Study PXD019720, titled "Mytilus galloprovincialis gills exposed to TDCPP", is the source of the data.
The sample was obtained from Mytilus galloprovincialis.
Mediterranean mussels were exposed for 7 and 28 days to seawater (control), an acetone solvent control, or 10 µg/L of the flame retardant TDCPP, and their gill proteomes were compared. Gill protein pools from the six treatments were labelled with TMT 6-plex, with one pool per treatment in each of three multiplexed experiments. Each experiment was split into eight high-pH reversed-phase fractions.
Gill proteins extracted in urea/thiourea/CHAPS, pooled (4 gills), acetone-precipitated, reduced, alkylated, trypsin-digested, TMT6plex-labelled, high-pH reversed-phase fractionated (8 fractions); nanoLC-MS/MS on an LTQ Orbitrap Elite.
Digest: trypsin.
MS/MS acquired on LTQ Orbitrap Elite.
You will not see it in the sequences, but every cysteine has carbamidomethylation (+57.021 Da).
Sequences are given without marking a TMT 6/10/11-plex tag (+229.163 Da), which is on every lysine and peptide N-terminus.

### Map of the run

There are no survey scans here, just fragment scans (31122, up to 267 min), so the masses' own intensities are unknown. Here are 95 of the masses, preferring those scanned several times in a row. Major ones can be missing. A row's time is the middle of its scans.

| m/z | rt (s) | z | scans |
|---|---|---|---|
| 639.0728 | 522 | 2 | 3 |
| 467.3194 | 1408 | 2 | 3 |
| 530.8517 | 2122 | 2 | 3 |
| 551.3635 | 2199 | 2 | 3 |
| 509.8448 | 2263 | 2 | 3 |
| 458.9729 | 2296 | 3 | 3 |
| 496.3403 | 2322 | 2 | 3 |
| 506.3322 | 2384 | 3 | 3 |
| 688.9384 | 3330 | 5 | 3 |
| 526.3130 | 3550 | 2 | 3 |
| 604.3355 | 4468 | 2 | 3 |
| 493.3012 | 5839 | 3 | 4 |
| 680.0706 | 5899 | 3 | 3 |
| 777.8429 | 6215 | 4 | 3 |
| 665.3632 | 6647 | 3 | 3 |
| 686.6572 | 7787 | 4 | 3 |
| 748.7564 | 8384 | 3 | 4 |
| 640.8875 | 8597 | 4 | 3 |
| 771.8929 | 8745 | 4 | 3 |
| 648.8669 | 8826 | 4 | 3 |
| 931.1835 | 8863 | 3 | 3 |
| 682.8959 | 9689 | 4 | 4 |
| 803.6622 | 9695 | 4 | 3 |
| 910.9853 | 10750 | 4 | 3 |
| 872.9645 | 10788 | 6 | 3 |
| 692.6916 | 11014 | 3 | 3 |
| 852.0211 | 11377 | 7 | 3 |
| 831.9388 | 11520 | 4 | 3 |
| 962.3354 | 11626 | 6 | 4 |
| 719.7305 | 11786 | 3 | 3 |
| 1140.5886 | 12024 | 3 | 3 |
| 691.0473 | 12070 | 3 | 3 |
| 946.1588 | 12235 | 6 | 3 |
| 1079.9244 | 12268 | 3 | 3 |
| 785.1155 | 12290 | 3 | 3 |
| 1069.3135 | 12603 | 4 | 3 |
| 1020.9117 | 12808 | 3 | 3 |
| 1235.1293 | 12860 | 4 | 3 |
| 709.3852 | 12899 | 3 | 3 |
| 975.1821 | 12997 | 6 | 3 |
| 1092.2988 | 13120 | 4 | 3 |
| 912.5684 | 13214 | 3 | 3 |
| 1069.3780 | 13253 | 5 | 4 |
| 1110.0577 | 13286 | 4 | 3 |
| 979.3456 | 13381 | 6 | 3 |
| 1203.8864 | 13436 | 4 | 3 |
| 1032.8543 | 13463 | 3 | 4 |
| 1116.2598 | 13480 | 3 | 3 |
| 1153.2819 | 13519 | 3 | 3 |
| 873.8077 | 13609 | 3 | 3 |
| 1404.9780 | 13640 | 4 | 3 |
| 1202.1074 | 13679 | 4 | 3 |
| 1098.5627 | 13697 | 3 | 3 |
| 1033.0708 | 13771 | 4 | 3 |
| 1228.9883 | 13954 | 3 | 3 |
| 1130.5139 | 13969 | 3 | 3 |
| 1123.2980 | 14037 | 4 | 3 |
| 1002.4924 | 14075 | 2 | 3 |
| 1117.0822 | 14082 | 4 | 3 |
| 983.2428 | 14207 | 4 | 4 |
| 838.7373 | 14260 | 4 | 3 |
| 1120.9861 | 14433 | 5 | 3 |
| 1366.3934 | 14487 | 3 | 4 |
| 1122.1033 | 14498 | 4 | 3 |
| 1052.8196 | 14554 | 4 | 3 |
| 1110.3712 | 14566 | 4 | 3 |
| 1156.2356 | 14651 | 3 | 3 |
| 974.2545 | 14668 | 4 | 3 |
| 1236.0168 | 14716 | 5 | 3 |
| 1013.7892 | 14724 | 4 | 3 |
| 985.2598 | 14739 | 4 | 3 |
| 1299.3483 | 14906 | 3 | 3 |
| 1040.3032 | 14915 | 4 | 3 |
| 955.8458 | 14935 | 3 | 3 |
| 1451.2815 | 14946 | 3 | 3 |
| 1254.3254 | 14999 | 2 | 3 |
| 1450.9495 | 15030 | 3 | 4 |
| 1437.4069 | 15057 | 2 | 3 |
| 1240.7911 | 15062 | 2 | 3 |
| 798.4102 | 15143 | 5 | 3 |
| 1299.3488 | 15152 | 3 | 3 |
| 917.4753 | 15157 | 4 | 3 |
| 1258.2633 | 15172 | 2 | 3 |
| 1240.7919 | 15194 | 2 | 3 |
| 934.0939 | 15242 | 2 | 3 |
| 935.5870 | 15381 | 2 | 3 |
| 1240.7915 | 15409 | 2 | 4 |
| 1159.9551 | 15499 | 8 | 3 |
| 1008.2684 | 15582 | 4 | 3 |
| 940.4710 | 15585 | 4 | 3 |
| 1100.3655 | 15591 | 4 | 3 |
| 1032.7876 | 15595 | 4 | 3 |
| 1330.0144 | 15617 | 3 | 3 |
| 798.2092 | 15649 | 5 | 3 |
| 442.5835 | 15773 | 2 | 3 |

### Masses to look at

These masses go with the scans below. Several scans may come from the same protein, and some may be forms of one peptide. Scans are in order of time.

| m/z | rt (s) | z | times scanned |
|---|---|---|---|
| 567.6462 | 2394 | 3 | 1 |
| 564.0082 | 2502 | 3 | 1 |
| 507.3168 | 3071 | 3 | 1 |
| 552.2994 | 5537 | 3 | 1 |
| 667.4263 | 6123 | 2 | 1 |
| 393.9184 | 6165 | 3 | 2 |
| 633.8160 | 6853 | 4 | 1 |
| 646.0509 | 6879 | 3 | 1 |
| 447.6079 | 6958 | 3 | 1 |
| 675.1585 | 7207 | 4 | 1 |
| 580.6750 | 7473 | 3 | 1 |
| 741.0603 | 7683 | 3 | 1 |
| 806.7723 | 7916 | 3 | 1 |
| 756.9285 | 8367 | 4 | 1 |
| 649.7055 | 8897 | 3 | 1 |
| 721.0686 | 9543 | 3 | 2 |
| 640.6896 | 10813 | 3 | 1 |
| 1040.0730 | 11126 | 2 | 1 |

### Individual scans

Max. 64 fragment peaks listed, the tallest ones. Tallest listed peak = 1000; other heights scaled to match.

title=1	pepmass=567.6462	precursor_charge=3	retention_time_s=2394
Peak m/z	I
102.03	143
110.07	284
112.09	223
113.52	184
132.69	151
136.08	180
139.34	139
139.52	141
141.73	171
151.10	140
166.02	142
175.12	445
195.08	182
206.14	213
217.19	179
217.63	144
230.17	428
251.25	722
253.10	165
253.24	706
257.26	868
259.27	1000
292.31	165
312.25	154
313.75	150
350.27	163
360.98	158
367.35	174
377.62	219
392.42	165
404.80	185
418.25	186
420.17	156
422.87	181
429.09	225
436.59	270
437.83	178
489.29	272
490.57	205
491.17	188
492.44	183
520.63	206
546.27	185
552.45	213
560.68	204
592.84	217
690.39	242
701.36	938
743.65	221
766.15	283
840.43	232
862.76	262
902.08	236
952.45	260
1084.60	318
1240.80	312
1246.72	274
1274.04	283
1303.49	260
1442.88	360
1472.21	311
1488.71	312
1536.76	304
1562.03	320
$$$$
Top hit: STANQLRPSTSPGR
Estimated confidence: 50%
From: Rho guanine nucleotide exchange factor 11 (MGAL_10B086402, A0A8B6DSP0), if the peptide is right
Assigned peaks: 175.12 = y1, 701.36 = y7, 418.25 = b2, 489.29 = b3, 592.84 = b9++, 840.43 = y8-NH3, 112.09 = imm R-NH3, 230.17 = tag ion

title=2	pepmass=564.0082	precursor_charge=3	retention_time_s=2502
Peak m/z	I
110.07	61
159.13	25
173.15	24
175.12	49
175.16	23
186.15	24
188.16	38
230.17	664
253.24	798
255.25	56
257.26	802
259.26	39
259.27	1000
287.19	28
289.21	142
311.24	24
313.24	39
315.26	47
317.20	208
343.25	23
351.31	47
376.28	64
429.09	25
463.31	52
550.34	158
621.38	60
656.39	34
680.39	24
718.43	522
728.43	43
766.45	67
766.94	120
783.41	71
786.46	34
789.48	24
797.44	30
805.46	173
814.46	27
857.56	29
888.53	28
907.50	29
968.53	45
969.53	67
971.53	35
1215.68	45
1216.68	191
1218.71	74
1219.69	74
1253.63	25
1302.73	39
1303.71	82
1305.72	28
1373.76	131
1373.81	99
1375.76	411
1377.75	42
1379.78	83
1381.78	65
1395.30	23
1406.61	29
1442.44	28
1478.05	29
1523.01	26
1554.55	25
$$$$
Top hit: SPNKSPASSK
Estimated confidence: 99%
From: Non-homologous end-joining factor 1 (MGAL_10B068225, A0A8B6CY54)
Assigned peaks: 376.28 = y1, 463.31 = y2, 550.34 = y3, 621.38 = y4, 718.43 = y5, 805.46 = y6, 1373.81 = y9, 317.20 = b1, 289.21 = a1, 230.17 = tag ion

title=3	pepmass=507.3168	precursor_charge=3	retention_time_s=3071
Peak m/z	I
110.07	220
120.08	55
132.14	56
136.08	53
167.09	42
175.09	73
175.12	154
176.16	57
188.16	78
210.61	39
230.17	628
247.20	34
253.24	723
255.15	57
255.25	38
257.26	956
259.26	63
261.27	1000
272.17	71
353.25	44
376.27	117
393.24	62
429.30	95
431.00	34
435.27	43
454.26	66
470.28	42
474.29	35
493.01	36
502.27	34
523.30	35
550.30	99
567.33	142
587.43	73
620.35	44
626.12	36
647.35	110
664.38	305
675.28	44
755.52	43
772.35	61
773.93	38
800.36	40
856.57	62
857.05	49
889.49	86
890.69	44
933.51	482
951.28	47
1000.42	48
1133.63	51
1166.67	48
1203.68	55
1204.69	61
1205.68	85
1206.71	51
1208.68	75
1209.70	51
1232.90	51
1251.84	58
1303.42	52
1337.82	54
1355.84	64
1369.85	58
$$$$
Top hit: KPATPPPTPR
Estimated confidence: 99%
From: Uncharacterized protein (MGAL_10B014470, A0A8B6FYI0)
Assigned peaks: 175.12 = y1, 272.17 = y2, 470.28 = y4, 567.33 = y5, 664.38 = y6, 933.51 = y9, 587.43 = b1, 755.52 = b3, 856.57 = b4, 255.15 = y2-NH3, 550.30 = y5-NH3, 647.35 = y6-NH3, 230.17 = tag ion

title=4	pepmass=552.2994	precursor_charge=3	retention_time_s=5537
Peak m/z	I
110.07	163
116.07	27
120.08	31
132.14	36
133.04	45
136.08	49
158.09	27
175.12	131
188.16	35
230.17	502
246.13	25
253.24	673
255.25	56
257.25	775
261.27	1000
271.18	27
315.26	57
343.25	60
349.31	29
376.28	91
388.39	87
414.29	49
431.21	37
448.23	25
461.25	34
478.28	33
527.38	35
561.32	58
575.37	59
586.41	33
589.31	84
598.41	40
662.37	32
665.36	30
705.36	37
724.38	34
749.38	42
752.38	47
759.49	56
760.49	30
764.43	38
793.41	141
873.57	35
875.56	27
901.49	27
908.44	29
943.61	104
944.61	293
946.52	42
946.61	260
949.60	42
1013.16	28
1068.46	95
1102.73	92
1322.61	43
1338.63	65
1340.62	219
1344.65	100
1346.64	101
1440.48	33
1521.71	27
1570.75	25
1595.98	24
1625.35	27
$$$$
Top hit: KCDMTICLR
Estimated confidence: 90%
From: Tripartite motif-containing protein 2/3 (MGAL_10B088142, A0A8B6EQ81)
Assigned peaks: 175.12 = y1, 448.23 = y3, 561.32 = y4, 662.37 = y5, 793.41 = y6, 1068.46 = y8, 158.09 = y1-NH3, 271.18 = y2-NH3, 431.21 = y3-NH3, 133.04 = imm C(cam), 230.17 = tag ion

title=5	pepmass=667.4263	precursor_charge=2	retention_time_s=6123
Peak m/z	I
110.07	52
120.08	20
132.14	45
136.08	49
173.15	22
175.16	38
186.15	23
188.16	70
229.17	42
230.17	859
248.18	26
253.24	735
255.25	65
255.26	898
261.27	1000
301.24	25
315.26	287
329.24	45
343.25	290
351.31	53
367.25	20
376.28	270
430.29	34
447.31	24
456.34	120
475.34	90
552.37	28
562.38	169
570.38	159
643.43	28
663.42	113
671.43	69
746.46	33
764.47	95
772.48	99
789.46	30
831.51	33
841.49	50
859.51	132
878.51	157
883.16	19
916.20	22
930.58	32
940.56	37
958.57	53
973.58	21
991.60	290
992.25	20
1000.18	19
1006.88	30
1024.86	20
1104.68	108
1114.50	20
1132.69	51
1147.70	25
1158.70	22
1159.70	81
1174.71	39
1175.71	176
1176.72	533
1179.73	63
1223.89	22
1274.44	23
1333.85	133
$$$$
Top hit: ILNTTSVK
Estimated confidence: 99%
From: 3-hydroxybutyrate dehydrogenase (MGAL_10B064348, A0A8B6HRV9)
Assigned peaks: 376.28 = y1, 475.34 = y2, 562.38 = y3, 663.42 = y4, 764.47 = y5, 878.51 = y6, 991.60 = y7, 343.25 = b1, 456.34 = b2, 570.38 = b3, 671.43 = b4, 772.48 = b5, 859.51 = b6, 958.57 = b7, 746.46 = y5-H2O, 973.58 = y7-H2O, 552.37 = b3-H2O, 841.49 = b6-H2O, 940.56 = b7-H2O, 315.26 = a1, 643.43 = a4, 831.51 = a6, 930.58 = a7, 230.17 = tag ion

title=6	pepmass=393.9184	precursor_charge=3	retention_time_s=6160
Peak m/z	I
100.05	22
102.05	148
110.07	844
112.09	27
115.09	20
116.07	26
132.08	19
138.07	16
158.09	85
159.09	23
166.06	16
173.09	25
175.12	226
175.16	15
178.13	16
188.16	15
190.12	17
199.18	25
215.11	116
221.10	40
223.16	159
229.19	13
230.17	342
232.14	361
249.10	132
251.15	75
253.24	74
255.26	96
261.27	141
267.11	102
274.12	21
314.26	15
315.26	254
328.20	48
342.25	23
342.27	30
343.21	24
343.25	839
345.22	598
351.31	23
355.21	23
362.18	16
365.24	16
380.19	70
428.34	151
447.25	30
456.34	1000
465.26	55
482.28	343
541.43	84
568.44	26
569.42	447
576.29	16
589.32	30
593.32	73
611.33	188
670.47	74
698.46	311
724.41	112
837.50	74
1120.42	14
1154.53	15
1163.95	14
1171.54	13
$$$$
Top hit: LLLEHIGR
Estimated confidence: 98%
From: C2H2-type domain-containing protein (MGAL_10B092752, A0A8B6CPA9)
Assigned peaks: 175.12 = y1, 232.14 = y2, 345.22 = y3, 482.28 = y4, 611.33 = y5, 724.41 = y6, 837.50 = y7, 343.25 = b1, 456.34 = b2, 569.42 = b3, 698.46 = b4, 158.09 = y1-NH3, 215.11 = y2-NH3, 328.20 = y3-NH3, 465.26 = y4-NH3, 593.32 = y5-H2O, 315.26 = a1, 428.34 = a2, 541.43 = a3, 670.47 = a4, 223.16 = HI-CO internal, 249.10 = EH-H2O internal, 251.15 = HI internal, 267.11 = EH internal, 362.18 = LEH-H2O internal, 380.19 = LEH internal, 102.05 = imm E, 110.07 = imm H, 112.09 = imm R-NH3, 230.17 = tag ion

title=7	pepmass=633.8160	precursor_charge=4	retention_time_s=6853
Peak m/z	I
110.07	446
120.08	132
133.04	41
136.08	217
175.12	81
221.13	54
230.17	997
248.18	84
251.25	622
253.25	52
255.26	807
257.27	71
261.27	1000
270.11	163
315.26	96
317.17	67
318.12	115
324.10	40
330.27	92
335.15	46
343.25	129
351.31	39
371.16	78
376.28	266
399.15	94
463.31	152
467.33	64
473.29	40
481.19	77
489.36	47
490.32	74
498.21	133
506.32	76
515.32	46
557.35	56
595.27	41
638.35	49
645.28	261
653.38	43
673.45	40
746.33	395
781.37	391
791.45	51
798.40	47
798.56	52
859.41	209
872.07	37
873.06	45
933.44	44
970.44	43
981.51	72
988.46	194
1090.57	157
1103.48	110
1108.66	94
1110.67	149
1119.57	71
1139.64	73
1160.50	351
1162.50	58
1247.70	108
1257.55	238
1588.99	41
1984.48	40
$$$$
Top hit: IYCDKHPGDELTFYCR
Estimated confidence: 99%
From: Tripartite motif-containing protein 2/3 (MGAL_10B088142, A0A8B6EQ81)
Assigned peaks: 175.12 = y1, 335.15 = y2, 498.21 = y3, 645.28 = y4, 746.33 = y5, 859.41 = y6, 988.46 = y7, 1103.48 = y8, 1160.50 = y9, 1257.55 = y10, 343.25 = b1, 506.32 = b2, 781.37 = b4, 638.35 = b6++, 318.12 = y2-NH3, 481.19 = y3-NH3, 970.44 = y7-H2O, 315.26 = a1, 270.11 = PGD internal, 399.15 = PGDE internal, 110.07 = imm H, 120.08 = imm F, 133.04 = imm C(cam), 136.08 = imm Y, 230.17 = tag ion

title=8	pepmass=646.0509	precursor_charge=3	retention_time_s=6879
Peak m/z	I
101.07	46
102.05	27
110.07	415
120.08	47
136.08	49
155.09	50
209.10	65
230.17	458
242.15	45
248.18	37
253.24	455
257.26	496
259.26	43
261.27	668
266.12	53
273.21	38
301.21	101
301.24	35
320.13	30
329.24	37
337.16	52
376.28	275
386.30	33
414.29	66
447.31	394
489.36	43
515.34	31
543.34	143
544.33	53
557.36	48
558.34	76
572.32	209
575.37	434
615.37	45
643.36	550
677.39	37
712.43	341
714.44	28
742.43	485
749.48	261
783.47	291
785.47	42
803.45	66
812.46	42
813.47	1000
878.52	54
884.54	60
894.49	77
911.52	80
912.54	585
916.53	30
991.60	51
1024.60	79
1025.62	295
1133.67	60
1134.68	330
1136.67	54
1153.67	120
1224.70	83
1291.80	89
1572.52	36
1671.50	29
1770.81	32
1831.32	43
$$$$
Top hit: VNEAVAVLQAHQAK
Estimated confidence: 99%
From: Polyadenylate-binding protein (MGAL_10B075193, A0A8B6E1W6)
Assigned peaks: 376.28 = y1, 447.31 = y2, 575.37 = y3, 712.43 = y4, 783.47 = y5, 911.52 = y6, 329.24 = b1, 572.32 = b3, 643.36 = b4, 742.43 = b5, 813.47 = b6, 912.54 = b7, 1025.62 = b8, 1153.67 = b9, 557.36 = y3-H2O, 558.34 = y3-NH3, 894.49 = y6-NH3, 301.24 = a1, 544.33 = a3, 615.37 = a4, 714.44 = a5, 785.47 = a6, 884.54 = a7, 209.10 = AH internal, 242.15 = LQ internal, 266.12 = HQ internal, 337.16 = QAH internal, 101.07 = imm Q, 102.05 = imm E, 110.07 = imm H, 230.17 = tag ion

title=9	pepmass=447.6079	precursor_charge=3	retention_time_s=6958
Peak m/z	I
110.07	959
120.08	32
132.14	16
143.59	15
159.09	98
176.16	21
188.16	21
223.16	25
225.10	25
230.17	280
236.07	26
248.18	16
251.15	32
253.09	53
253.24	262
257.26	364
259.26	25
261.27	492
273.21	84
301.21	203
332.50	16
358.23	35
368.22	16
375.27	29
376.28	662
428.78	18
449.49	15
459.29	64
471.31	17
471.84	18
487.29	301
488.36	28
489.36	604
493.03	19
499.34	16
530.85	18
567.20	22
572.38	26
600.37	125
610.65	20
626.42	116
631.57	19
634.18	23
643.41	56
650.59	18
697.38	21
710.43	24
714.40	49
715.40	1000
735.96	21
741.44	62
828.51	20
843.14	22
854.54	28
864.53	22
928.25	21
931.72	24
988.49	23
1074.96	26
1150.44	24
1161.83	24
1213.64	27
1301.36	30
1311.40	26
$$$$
Top hit: AWLDHLK
Estimated confidence: 99%
From: Rho guanine nucleotide exchange factor 7 (MGAL_10B065414, A0A8B6HHG5)
Assigned peaks: 376.28 = y1, 489.36 = y2, 626.42 = y3, 741.44 = y4, 854.54 = y5, 301.21 = b1, 487.29 = b2, 600.37 = b3, 715.40 = b4, 697.38 = b4-H2O, 273.21 = a1, 459.29 = a2, 572.38 = a3, 223.16 = HL-CO internal, 225.10 = DH-CO internal, 251.15 = HL internal, 253.09 = DH internal, 110.07 = imm H, 159.09 = imm W, 230.17 = tag ion

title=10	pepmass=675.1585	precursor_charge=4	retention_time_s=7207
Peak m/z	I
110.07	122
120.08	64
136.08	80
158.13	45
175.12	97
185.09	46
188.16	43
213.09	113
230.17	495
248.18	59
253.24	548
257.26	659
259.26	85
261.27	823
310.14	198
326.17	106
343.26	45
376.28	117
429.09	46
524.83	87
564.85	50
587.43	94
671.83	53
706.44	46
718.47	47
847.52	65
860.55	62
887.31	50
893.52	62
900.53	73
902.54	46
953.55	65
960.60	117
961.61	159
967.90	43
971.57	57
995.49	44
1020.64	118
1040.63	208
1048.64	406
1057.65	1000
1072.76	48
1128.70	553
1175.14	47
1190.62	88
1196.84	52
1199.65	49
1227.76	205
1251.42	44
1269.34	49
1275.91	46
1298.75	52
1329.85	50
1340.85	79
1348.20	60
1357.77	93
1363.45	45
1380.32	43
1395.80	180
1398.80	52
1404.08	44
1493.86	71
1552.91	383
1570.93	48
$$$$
Top hit: KVSSTSPPDIVAPLESVKR
Estimated confidence: 99%
From: Rho guanine nucleotide exchange factor 11 (MGAL_10B086402, A0A8B6DSP0)
Assigned peaks: 175.12 = y1, 718.47 = y4, 847.52 = y5, 960.60 = y6, 1057.65 = y7, 1128.70 = y8, 564.85 = y8++, 1227.76 = y9, 1340.85 = y10, 1552.91 = y12, 587.43 = b1, 860.55 = b4, 961.61 = b5, 1048.64 = b6, 524.83 = b6++, 1357.77 = b9, 1040.63 = y7-NH3, 1020.64 = a6, 185.09 = SP internal, 213.09 = PD internal, 310.14 = PPD internal, 326.17 = PDI internal, 230.17 = tag ion

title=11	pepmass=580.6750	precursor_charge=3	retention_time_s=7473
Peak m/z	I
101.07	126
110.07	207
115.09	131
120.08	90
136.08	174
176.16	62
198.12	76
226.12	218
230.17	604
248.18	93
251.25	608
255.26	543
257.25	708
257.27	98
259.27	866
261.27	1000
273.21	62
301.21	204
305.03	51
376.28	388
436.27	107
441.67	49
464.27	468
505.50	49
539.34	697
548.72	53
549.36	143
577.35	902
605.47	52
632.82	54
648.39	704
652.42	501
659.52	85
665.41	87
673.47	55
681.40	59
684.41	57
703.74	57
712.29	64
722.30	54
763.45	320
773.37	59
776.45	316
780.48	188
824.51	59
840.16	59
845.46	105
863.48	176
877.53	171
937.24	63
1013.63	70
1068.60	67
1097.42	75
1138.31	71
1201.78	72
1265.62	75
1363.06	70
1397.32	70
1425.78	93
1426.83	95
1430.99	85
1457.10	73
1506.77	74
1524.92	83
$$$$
Top hit: AYLAQSPQLYK
Estimated confidence: 99%
From: Aspartate--tRNA ligase, cytoplasmic (MGAL_10B051379, A0A8B6CBE7)
Assigned peaks: 376.28 = y1, 539.34 = y2, 652.42 = y3, 780.48 = y4, 877.53 = y5, 301.21 = b1, 464.27 = b2, 577.35 = b3, 648.39 = b4, 776.45 = b5, 863.48 = b6, 763.45 = y4-NH3, 845.46 = b6-H2O, 273.21 = a1, 436.27 = a2, 549.36 = a3, 198.12 = PQ-CO internal, 226.12 = PQ internal, 101.07 = imm Q, 136.08 = imm Y, 230.17 = tag ion

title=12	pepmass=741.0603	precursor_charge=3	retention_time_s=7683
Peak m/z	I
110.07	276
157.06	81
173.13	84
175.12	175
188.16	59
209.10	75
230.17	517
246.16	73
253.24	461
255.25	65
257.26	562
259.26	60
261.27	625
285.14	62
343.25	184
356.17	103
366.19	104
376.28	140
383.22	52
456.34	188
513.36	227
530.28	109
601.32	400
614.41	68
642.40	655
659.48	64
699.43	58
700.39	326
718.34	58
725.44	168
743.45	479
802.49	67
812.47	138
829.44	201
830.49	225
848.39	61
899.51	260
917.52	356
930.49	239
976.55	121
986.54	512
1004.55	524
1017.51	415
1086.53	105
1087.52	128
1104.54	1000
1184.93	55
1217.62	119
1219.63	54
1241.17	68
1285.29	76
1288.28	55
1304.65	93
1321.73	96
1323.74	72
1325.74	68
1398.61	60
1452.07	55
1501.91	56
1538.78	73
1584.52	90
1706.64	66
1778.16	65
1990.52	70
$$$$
Top hit: LLGETSSSISSTEVAFHAR
Estimated confidence: 99%
From: C1q domain-containing protein (AM593_06280, A0A3R5WDA0)
Assigned peaks: 175.12 = y1, 246.16 = y2, 383.22 = y3, 530.28 = y4, 601.32 = y5, 700.39 = y6, 829.44 = y7, 930.49 = y8, 1017.51 = y9, 1104.54 = y10, 1217.62 = y11, 1304.65 = y12, 343.25 = b1, 456.34 = b2, 513.36 = b3, 642.40 = b4, 743.45 = b5, 917.52 = b7, 1004.55 = b8, 366.19 = y3-NH3, 1086.53 = y10-H2O, 1087.52 = y10-NH3, 725.44 = b5-H2O, 812.47 = b6-H2O, 899.51 = b7-H2O, 986.54 = b8-H2O, 614.41 = a4, 976.55 = a8, 209.10 = HA internal, 285.14 = FH internal, 356.17 = AFH internal, 110.07 = imm H, 230.17 = tag ion

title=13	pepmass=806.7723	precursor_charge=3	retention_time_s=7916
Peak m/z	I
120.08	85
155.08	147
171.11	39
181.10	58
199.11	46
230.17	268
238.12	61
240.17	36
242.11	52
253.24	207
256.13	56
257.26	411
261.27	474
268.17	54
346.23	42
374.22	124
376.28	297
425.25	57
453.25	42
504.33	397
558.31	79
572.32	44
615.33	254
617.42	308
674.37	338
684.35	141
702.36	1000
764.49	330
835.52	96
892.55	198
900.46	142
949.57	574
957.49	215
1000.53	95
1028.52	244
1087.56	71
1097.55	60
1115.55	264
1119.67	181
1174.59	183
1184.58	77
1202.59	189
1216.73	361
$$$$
Top hit: GSPSGSPTGASSPGLGGAFLQK
Estimated confidence: 99%
From: Uncharacterized protein (MGAL_10B064973, A0A8B6EXX4)
Assigned peaks: 376.28 = y1, 504.33 = y2, 617.42 = y3, 764.49 = y4, 835.52 = y5, 892.55 = y6, 949.57 = y7, 1119.67 = y9, 1216.73 = y10, 374.22 = b2, 558.31 = b4, 615.33 = b5, 702.36 = b6, 900.46 = b8, 957.49 = b9, 1028.52 = b10, 1115.55 = b11, 1202.59 = b12, 684.35 = b6-H2O, 1097.55 = b11-H2O, 1184.58 = b12-H2O, 346.23 = a2, 674.37 = a6, 1000.53 = a10, 1087.56 = a11, 1174.59 = a12, 155.08 = PG internal, 171.11 = GL internal, 181.10 = PT-H2O internal, 199.11 = PT internal, 238.12 = PTG-H2O internal, 242.11 = PSG internal, 256.13 = PTG internal, 268.17 = PGL internal, 453.25 = PGLGGA internal, 120.08 = imm F, 230.17 = tag ion

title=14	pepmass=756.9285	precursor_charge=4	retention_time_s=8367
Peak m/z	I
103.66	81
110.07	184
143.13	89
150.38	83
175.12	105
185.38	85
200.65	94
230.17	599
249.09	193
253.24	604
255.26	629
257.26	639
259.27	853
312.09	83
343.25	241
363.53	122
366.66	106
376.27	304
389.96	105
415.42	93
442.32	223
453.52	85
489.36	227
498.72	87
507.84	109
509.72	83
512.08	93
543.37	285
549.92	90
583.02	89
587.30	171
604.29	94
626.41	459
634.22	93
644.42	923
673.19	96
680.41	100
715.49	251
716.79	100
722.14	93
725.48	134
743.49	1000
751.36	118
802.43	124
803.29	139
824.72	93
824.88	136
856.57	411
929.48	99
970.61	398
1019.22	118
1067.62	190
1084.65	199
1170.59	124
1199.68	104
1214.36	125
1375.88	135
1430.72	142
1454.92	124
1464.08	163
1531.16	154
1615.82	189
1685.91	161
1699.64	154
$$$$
Top hit: IVTTVLNNPANCAEWKEHIK
Estimated confidence: 99%
From: aspartate transaminase (MGAL_10B042773, A0A8B6GLQ5)
Assigned peaks: 376.27 = y1, 489.36 = y2, 343.25 = b1, 442.32 = b2, 543.37 = b3, 644.42 = b4, 743.49 = b5, 856.57 = b6, 970.61 = b7, 1084.65 = b8, 725.48 = b5-H2O, 1067.62 = b8-NH3, 715.49 = a5, 802.43 = EWKE internal, 110.07 = imm H, 230.17 = tag ion

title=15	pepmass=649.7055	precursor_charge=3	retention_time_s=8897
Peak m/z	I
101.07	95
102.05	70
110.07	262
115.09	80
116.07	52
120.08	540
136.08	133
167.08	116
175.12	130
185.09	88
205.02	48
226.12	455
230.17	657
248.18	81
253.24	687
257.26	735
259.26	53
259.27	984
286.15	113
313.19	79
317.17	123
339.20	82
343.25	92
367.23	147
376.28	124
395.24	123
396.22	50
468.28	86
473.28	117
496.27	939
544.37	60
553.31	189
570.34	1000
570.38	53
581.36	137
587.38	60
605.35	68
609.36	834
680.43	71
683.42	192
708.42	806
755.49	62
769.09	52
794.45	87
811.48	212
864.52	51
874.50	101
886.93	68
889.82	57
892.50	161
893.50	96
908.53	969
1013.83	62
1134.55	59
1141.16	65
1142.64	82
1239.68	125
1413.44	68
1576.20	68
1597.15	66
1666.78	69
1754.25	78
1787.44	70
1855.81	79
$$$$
Top hit: HEIVPSFPQIPGLQR
Estimated confidence: 99%
From: Uncharacterized protein (MGAL_10B087187, A0A8B6HFI2)
Assigned peaks: 175.12 = y1, 473.28 = y4, 570.34 = y5, 683.42 = y6, 811.48 = y7, 908.53 = y8, 1142.64 = y10, 1239.68 = y11, 367.23 = b1, 496.27 = b2, 609.36 = b3, 708.42 = b4, 892.50 = b6, 286.15 = y2-NH3, 553.31 = y5-NH3, 794.45 = y7-NH3, 874.50 = b6-H2O, 468.28 = a2, 581.36 = a3, 680.43 = a4, 864.52 = a6, 167.08 = PS-H2O internal, 185.09 = PS internal, 226.12 = PQ internal, 339.20 = PQI internal, 396.22 = QIPG internal, 101.07 = imm Q, 102.05 = imm E, 110.07 = imm H, 120.08 = imm F, 230.17 = tag ion

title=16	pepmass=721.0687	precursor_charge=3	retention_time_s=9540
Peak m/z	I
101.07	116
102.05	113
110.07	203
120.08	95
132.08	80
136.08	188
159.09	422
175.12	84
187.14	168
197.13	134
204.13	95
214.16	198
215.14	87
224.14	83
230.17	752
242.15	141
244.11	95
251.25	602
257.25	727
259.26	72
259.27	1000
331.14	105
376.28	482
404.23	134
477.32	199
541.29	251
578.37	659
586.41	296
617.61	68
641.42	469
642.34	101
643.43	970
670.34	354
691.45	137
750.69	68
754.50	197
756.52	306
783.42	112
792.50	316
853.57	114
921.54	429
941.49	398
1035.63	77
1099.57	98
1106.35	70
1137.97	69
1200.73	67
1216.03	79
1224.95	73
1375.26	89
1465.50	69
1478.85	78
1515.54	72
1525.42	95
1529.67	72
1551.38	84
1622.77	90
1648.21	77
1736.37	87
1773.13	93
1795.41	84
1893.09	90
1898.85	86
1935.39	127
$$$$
Top hit: SSHELTGWIETITTK
Estimated confidence: 99%
From: Sushi domain-containing protein (MGAL_10B008745, A0A8B6FV33)
Assigned peaks: 376.28 = y1, 477.32 = y2, 578.37 = y3, 691.45 = y4, 792.50 = y5, 921.54 = y6, 404.23 = b2, 541.29 = b3, 670.34 = b4, 783.42 = b5, 941.49 = b7, 642.34 = a4, 102.05 = imm E, 110.07 = imm H, 159.09 = imm W, 230.17 = tag ion

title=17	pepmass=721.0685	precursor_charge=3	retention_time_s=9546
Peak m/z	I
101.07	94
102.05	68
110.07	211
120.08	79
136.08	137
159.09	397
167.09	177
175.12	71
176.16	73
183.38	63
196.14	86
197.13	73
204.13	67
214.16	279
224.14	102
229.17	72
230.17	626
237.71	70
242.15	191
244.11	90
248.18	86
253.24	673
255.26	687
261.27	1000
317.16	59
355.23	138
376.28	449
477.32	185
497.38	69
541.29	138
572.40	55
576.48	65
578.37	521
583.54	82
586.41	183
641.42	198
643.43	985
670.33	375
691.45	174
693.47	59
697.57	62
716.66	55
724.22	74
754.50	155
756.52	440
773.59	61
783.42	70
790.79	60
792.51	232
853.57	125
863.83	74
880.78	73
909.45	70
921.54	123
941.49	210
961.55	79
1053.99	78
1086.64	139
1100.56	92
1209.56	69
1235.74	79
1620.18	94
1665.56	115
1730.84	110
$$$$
Same precursor as scan 16 and at about the same time. The peaks in common include that scan's b5, b7, y1, y2, y3, y4, y5 and y6.
Top hit: SSHELTGWIETITTK
Estimated confidence: 99%
From: Sushi domain-containing protein (MGAL_10B008745, A0A8B6FV33)
Assigned peaks: 376.28 = y1, 477.32 = y2, 578.37 = y3, 691.45 = y4, 792.51 = y5, 921.54 = y6, 541.29 = b3, 670.33 = b4, 783.42 = b5, 941.49 = b7, 102.05 = imm E, 110.07 = imm H, 159.09 = imm W, 230.17 = tag ion

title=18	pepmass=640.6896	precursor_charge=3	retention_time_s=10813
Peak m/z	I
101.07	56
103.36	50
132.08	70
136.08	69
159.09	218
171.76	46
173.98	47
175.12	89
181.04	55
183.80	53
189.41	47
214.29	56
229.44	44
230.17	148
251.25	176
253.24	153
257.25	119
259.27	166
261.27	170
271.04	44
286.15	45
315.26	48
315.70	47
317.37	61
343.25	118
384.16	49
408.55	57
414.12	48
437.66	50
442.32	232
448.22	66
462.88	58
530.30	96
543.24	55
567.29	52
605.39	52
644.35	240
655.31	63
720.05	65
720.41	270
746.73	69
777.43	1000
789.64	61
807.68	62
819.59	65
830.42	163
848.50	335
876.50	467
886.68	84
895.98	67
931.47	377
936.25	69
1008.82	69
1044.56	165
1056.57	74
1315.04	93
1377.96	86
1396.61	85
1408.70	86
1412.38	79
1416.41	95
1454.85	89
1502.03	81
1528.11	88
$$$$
Top hit: LVYDGVLTWNINQR
Estimated confidence: 99%
From: Rho guanine nucleotide exchange factor 11 (MGAL_10B086402, A0A8B6DSP0)
Assigned peaks: 175.12 = y1, 530.30 = y4, 644.35 = y5, 830.42 = y6, 931.47 = y7, 1044.56 = y8, 343.25 = b1, 442.32 = b2, 605.39 = b3, 720.41 = b4, 777.43 = b5, 876.50 = b6, 286.15 = y2-NH3, 315.26 = a1, 848.50 = a6, 101.07 = imm Q, 136.08 = imm Y, 159.09 = imm W, 230.17 = tag ion

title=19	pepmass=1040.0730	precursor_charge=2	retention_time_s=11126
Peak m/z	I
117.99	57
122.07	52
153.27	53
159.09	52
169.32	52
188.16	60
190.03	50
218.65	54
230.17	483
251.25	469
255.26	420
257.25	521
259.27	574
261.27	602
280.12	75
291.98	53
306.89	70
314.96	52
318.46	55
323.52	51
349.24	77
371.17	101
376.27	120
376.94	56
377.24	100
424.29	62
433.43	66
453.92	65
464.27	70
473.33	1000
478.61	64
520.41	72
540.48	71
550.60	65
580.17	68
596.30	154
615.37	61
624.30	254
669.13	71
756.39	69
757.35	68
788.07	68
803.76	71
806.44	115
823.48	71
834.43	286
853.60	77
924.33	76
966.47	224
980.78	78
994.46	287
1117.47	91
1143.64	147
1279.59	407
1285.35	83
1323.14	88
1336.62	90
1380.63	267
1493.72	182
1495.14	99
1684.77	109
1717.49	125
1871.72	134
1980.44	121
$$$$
Top hit: FSCPLCLGDTLIPK
Estimated confidence: 99%
From: Tripartite motif-containing protein 2/3 (MGAL_10B088142, A0A8B6EQ81)
Assigned peaks: 376.27 = y1, 473.33 = y2, 377.24 = b1, 464.27 = b2, 624.30 = b3, 834.43 = b5, 994.46 = b6, 1279.59 = b9, 1380.63 = b10, 1493.72 = b11, 349.24 = a1, 596.30 = a3, 806.44 = a5, 966.47 = a6, 371.17 = CPL internal, 230.17 = tag ion

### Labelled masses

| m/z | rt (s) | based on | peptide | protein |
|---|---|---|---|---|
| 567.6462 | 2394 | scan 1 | STANQLRPSTSPGR (uncertain) | Rho guanine nucleotide exchange factor 11 (A0A8B6DSP0), if the peptide is right |
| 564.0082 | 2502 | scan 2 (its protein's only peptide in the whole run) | SPNKSPASSK | Non-homologous end-joining factor 1 (A0A8B6CY54) (rests on one peptide) |
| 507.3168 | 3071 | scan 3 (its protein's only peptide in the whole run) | KPATPPPTPR | Uncharacterized protein (A0A8B6FYI0) (rests on one peptide) |
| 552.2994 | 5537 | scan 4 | KCDMTICLR | Tripartite motif-containing protein 2/3 (A0A8B6EQ81) |
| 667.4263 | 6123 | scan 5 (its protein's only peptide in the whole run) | ILNTTSVK | 3-hydroxybutyrate dehydrogenase (A0A8B6HRV9) (rests on one peptide) |
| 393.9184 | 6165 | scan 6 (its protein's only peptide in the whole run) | LLLEHIGR | C2H2-type domain-containing protein (A0A8B6CPA9) (rests on one peptide) |
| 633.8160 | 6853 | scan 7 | IYCDKHPGDELTFYCR | Tripartite motif-containing protein 2/3 (A0A8B6EQ81) |
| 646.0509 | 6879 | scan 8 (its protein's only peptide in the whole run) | VNEAVAVLQAHQAK | Polyadenylate-binding protein (A0A8B6E1W6) (rests on one peptide) |
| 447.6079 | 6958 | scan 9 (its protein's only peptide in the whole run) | AWLDHLK | Rho guanine nucleotide exchange factor 7 (A0A8B6HHG5) (rests on one peptide) |
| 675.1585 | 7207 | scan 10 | KVSSTSPPDIVAPLESVKR | Rho guanine nucleotide exchange factor 11 (A0A8B6DSP0) |
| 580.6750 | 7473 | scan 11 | AYLAQSPQLYK | Aspartate--tRNA ligase, cytoplasmic (A0A8B6CBE7) |
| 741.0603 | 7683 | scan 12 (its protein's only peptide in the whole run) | LLGETSSSISSTEVAFHAR | C1q domain-containing protein (A0A3R5WDA0) (rests on one peptide) |
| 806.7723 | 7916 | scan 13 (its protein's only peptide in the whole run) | GSPSGSPTGASSPGLGGAFLQK | Uncharacterized protein (A0A8B6EXX4) (rests on one peptide) |
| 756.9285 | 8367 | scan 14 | IVTTVLNNPANCAEWKEHIK | aspartate transaminase (A0A8B6GLQ5) |
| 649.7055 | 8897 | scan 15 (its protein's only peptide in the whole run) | HEIVPSFPQIPGLQR | Uncharacterized protein (A0A8B6HFI2) (rests on one peptide) |
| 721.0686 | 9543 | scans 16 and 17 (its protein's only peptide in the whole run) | SSHELTGWIETITTK | Sushi domain-containing protein (A0A8B6FV33) (rests on one peptide) |
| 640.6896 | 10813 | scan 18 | LVYDGVLTWNINQR | Rho guanine nucleotide exchange factor 11 (A0A8B6DSP0) |
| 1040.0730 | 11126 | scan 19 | FSCPLCLGDTLIPK | Tripartite motif-containing protein 2/3 (A0A8B6EQ81) |

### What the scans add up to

- Scans 4, 7 and 19: 3 peptides of Tripartite motif-containing protein 2/3 (MGAL_10B088142, A0A8B6EQ81). These scans cover residues 55-68 and 154-178 of its 638 residues.
- Scans 10 and 18: 2 peptides of Rho guanine nucleotide exchange factor 11 (MGAL_10B086402, A0A8B6DSP0). These scans cover residues 1044-1057 and 1375-1393 of its 1692 residues. Scan 1 may belong here too.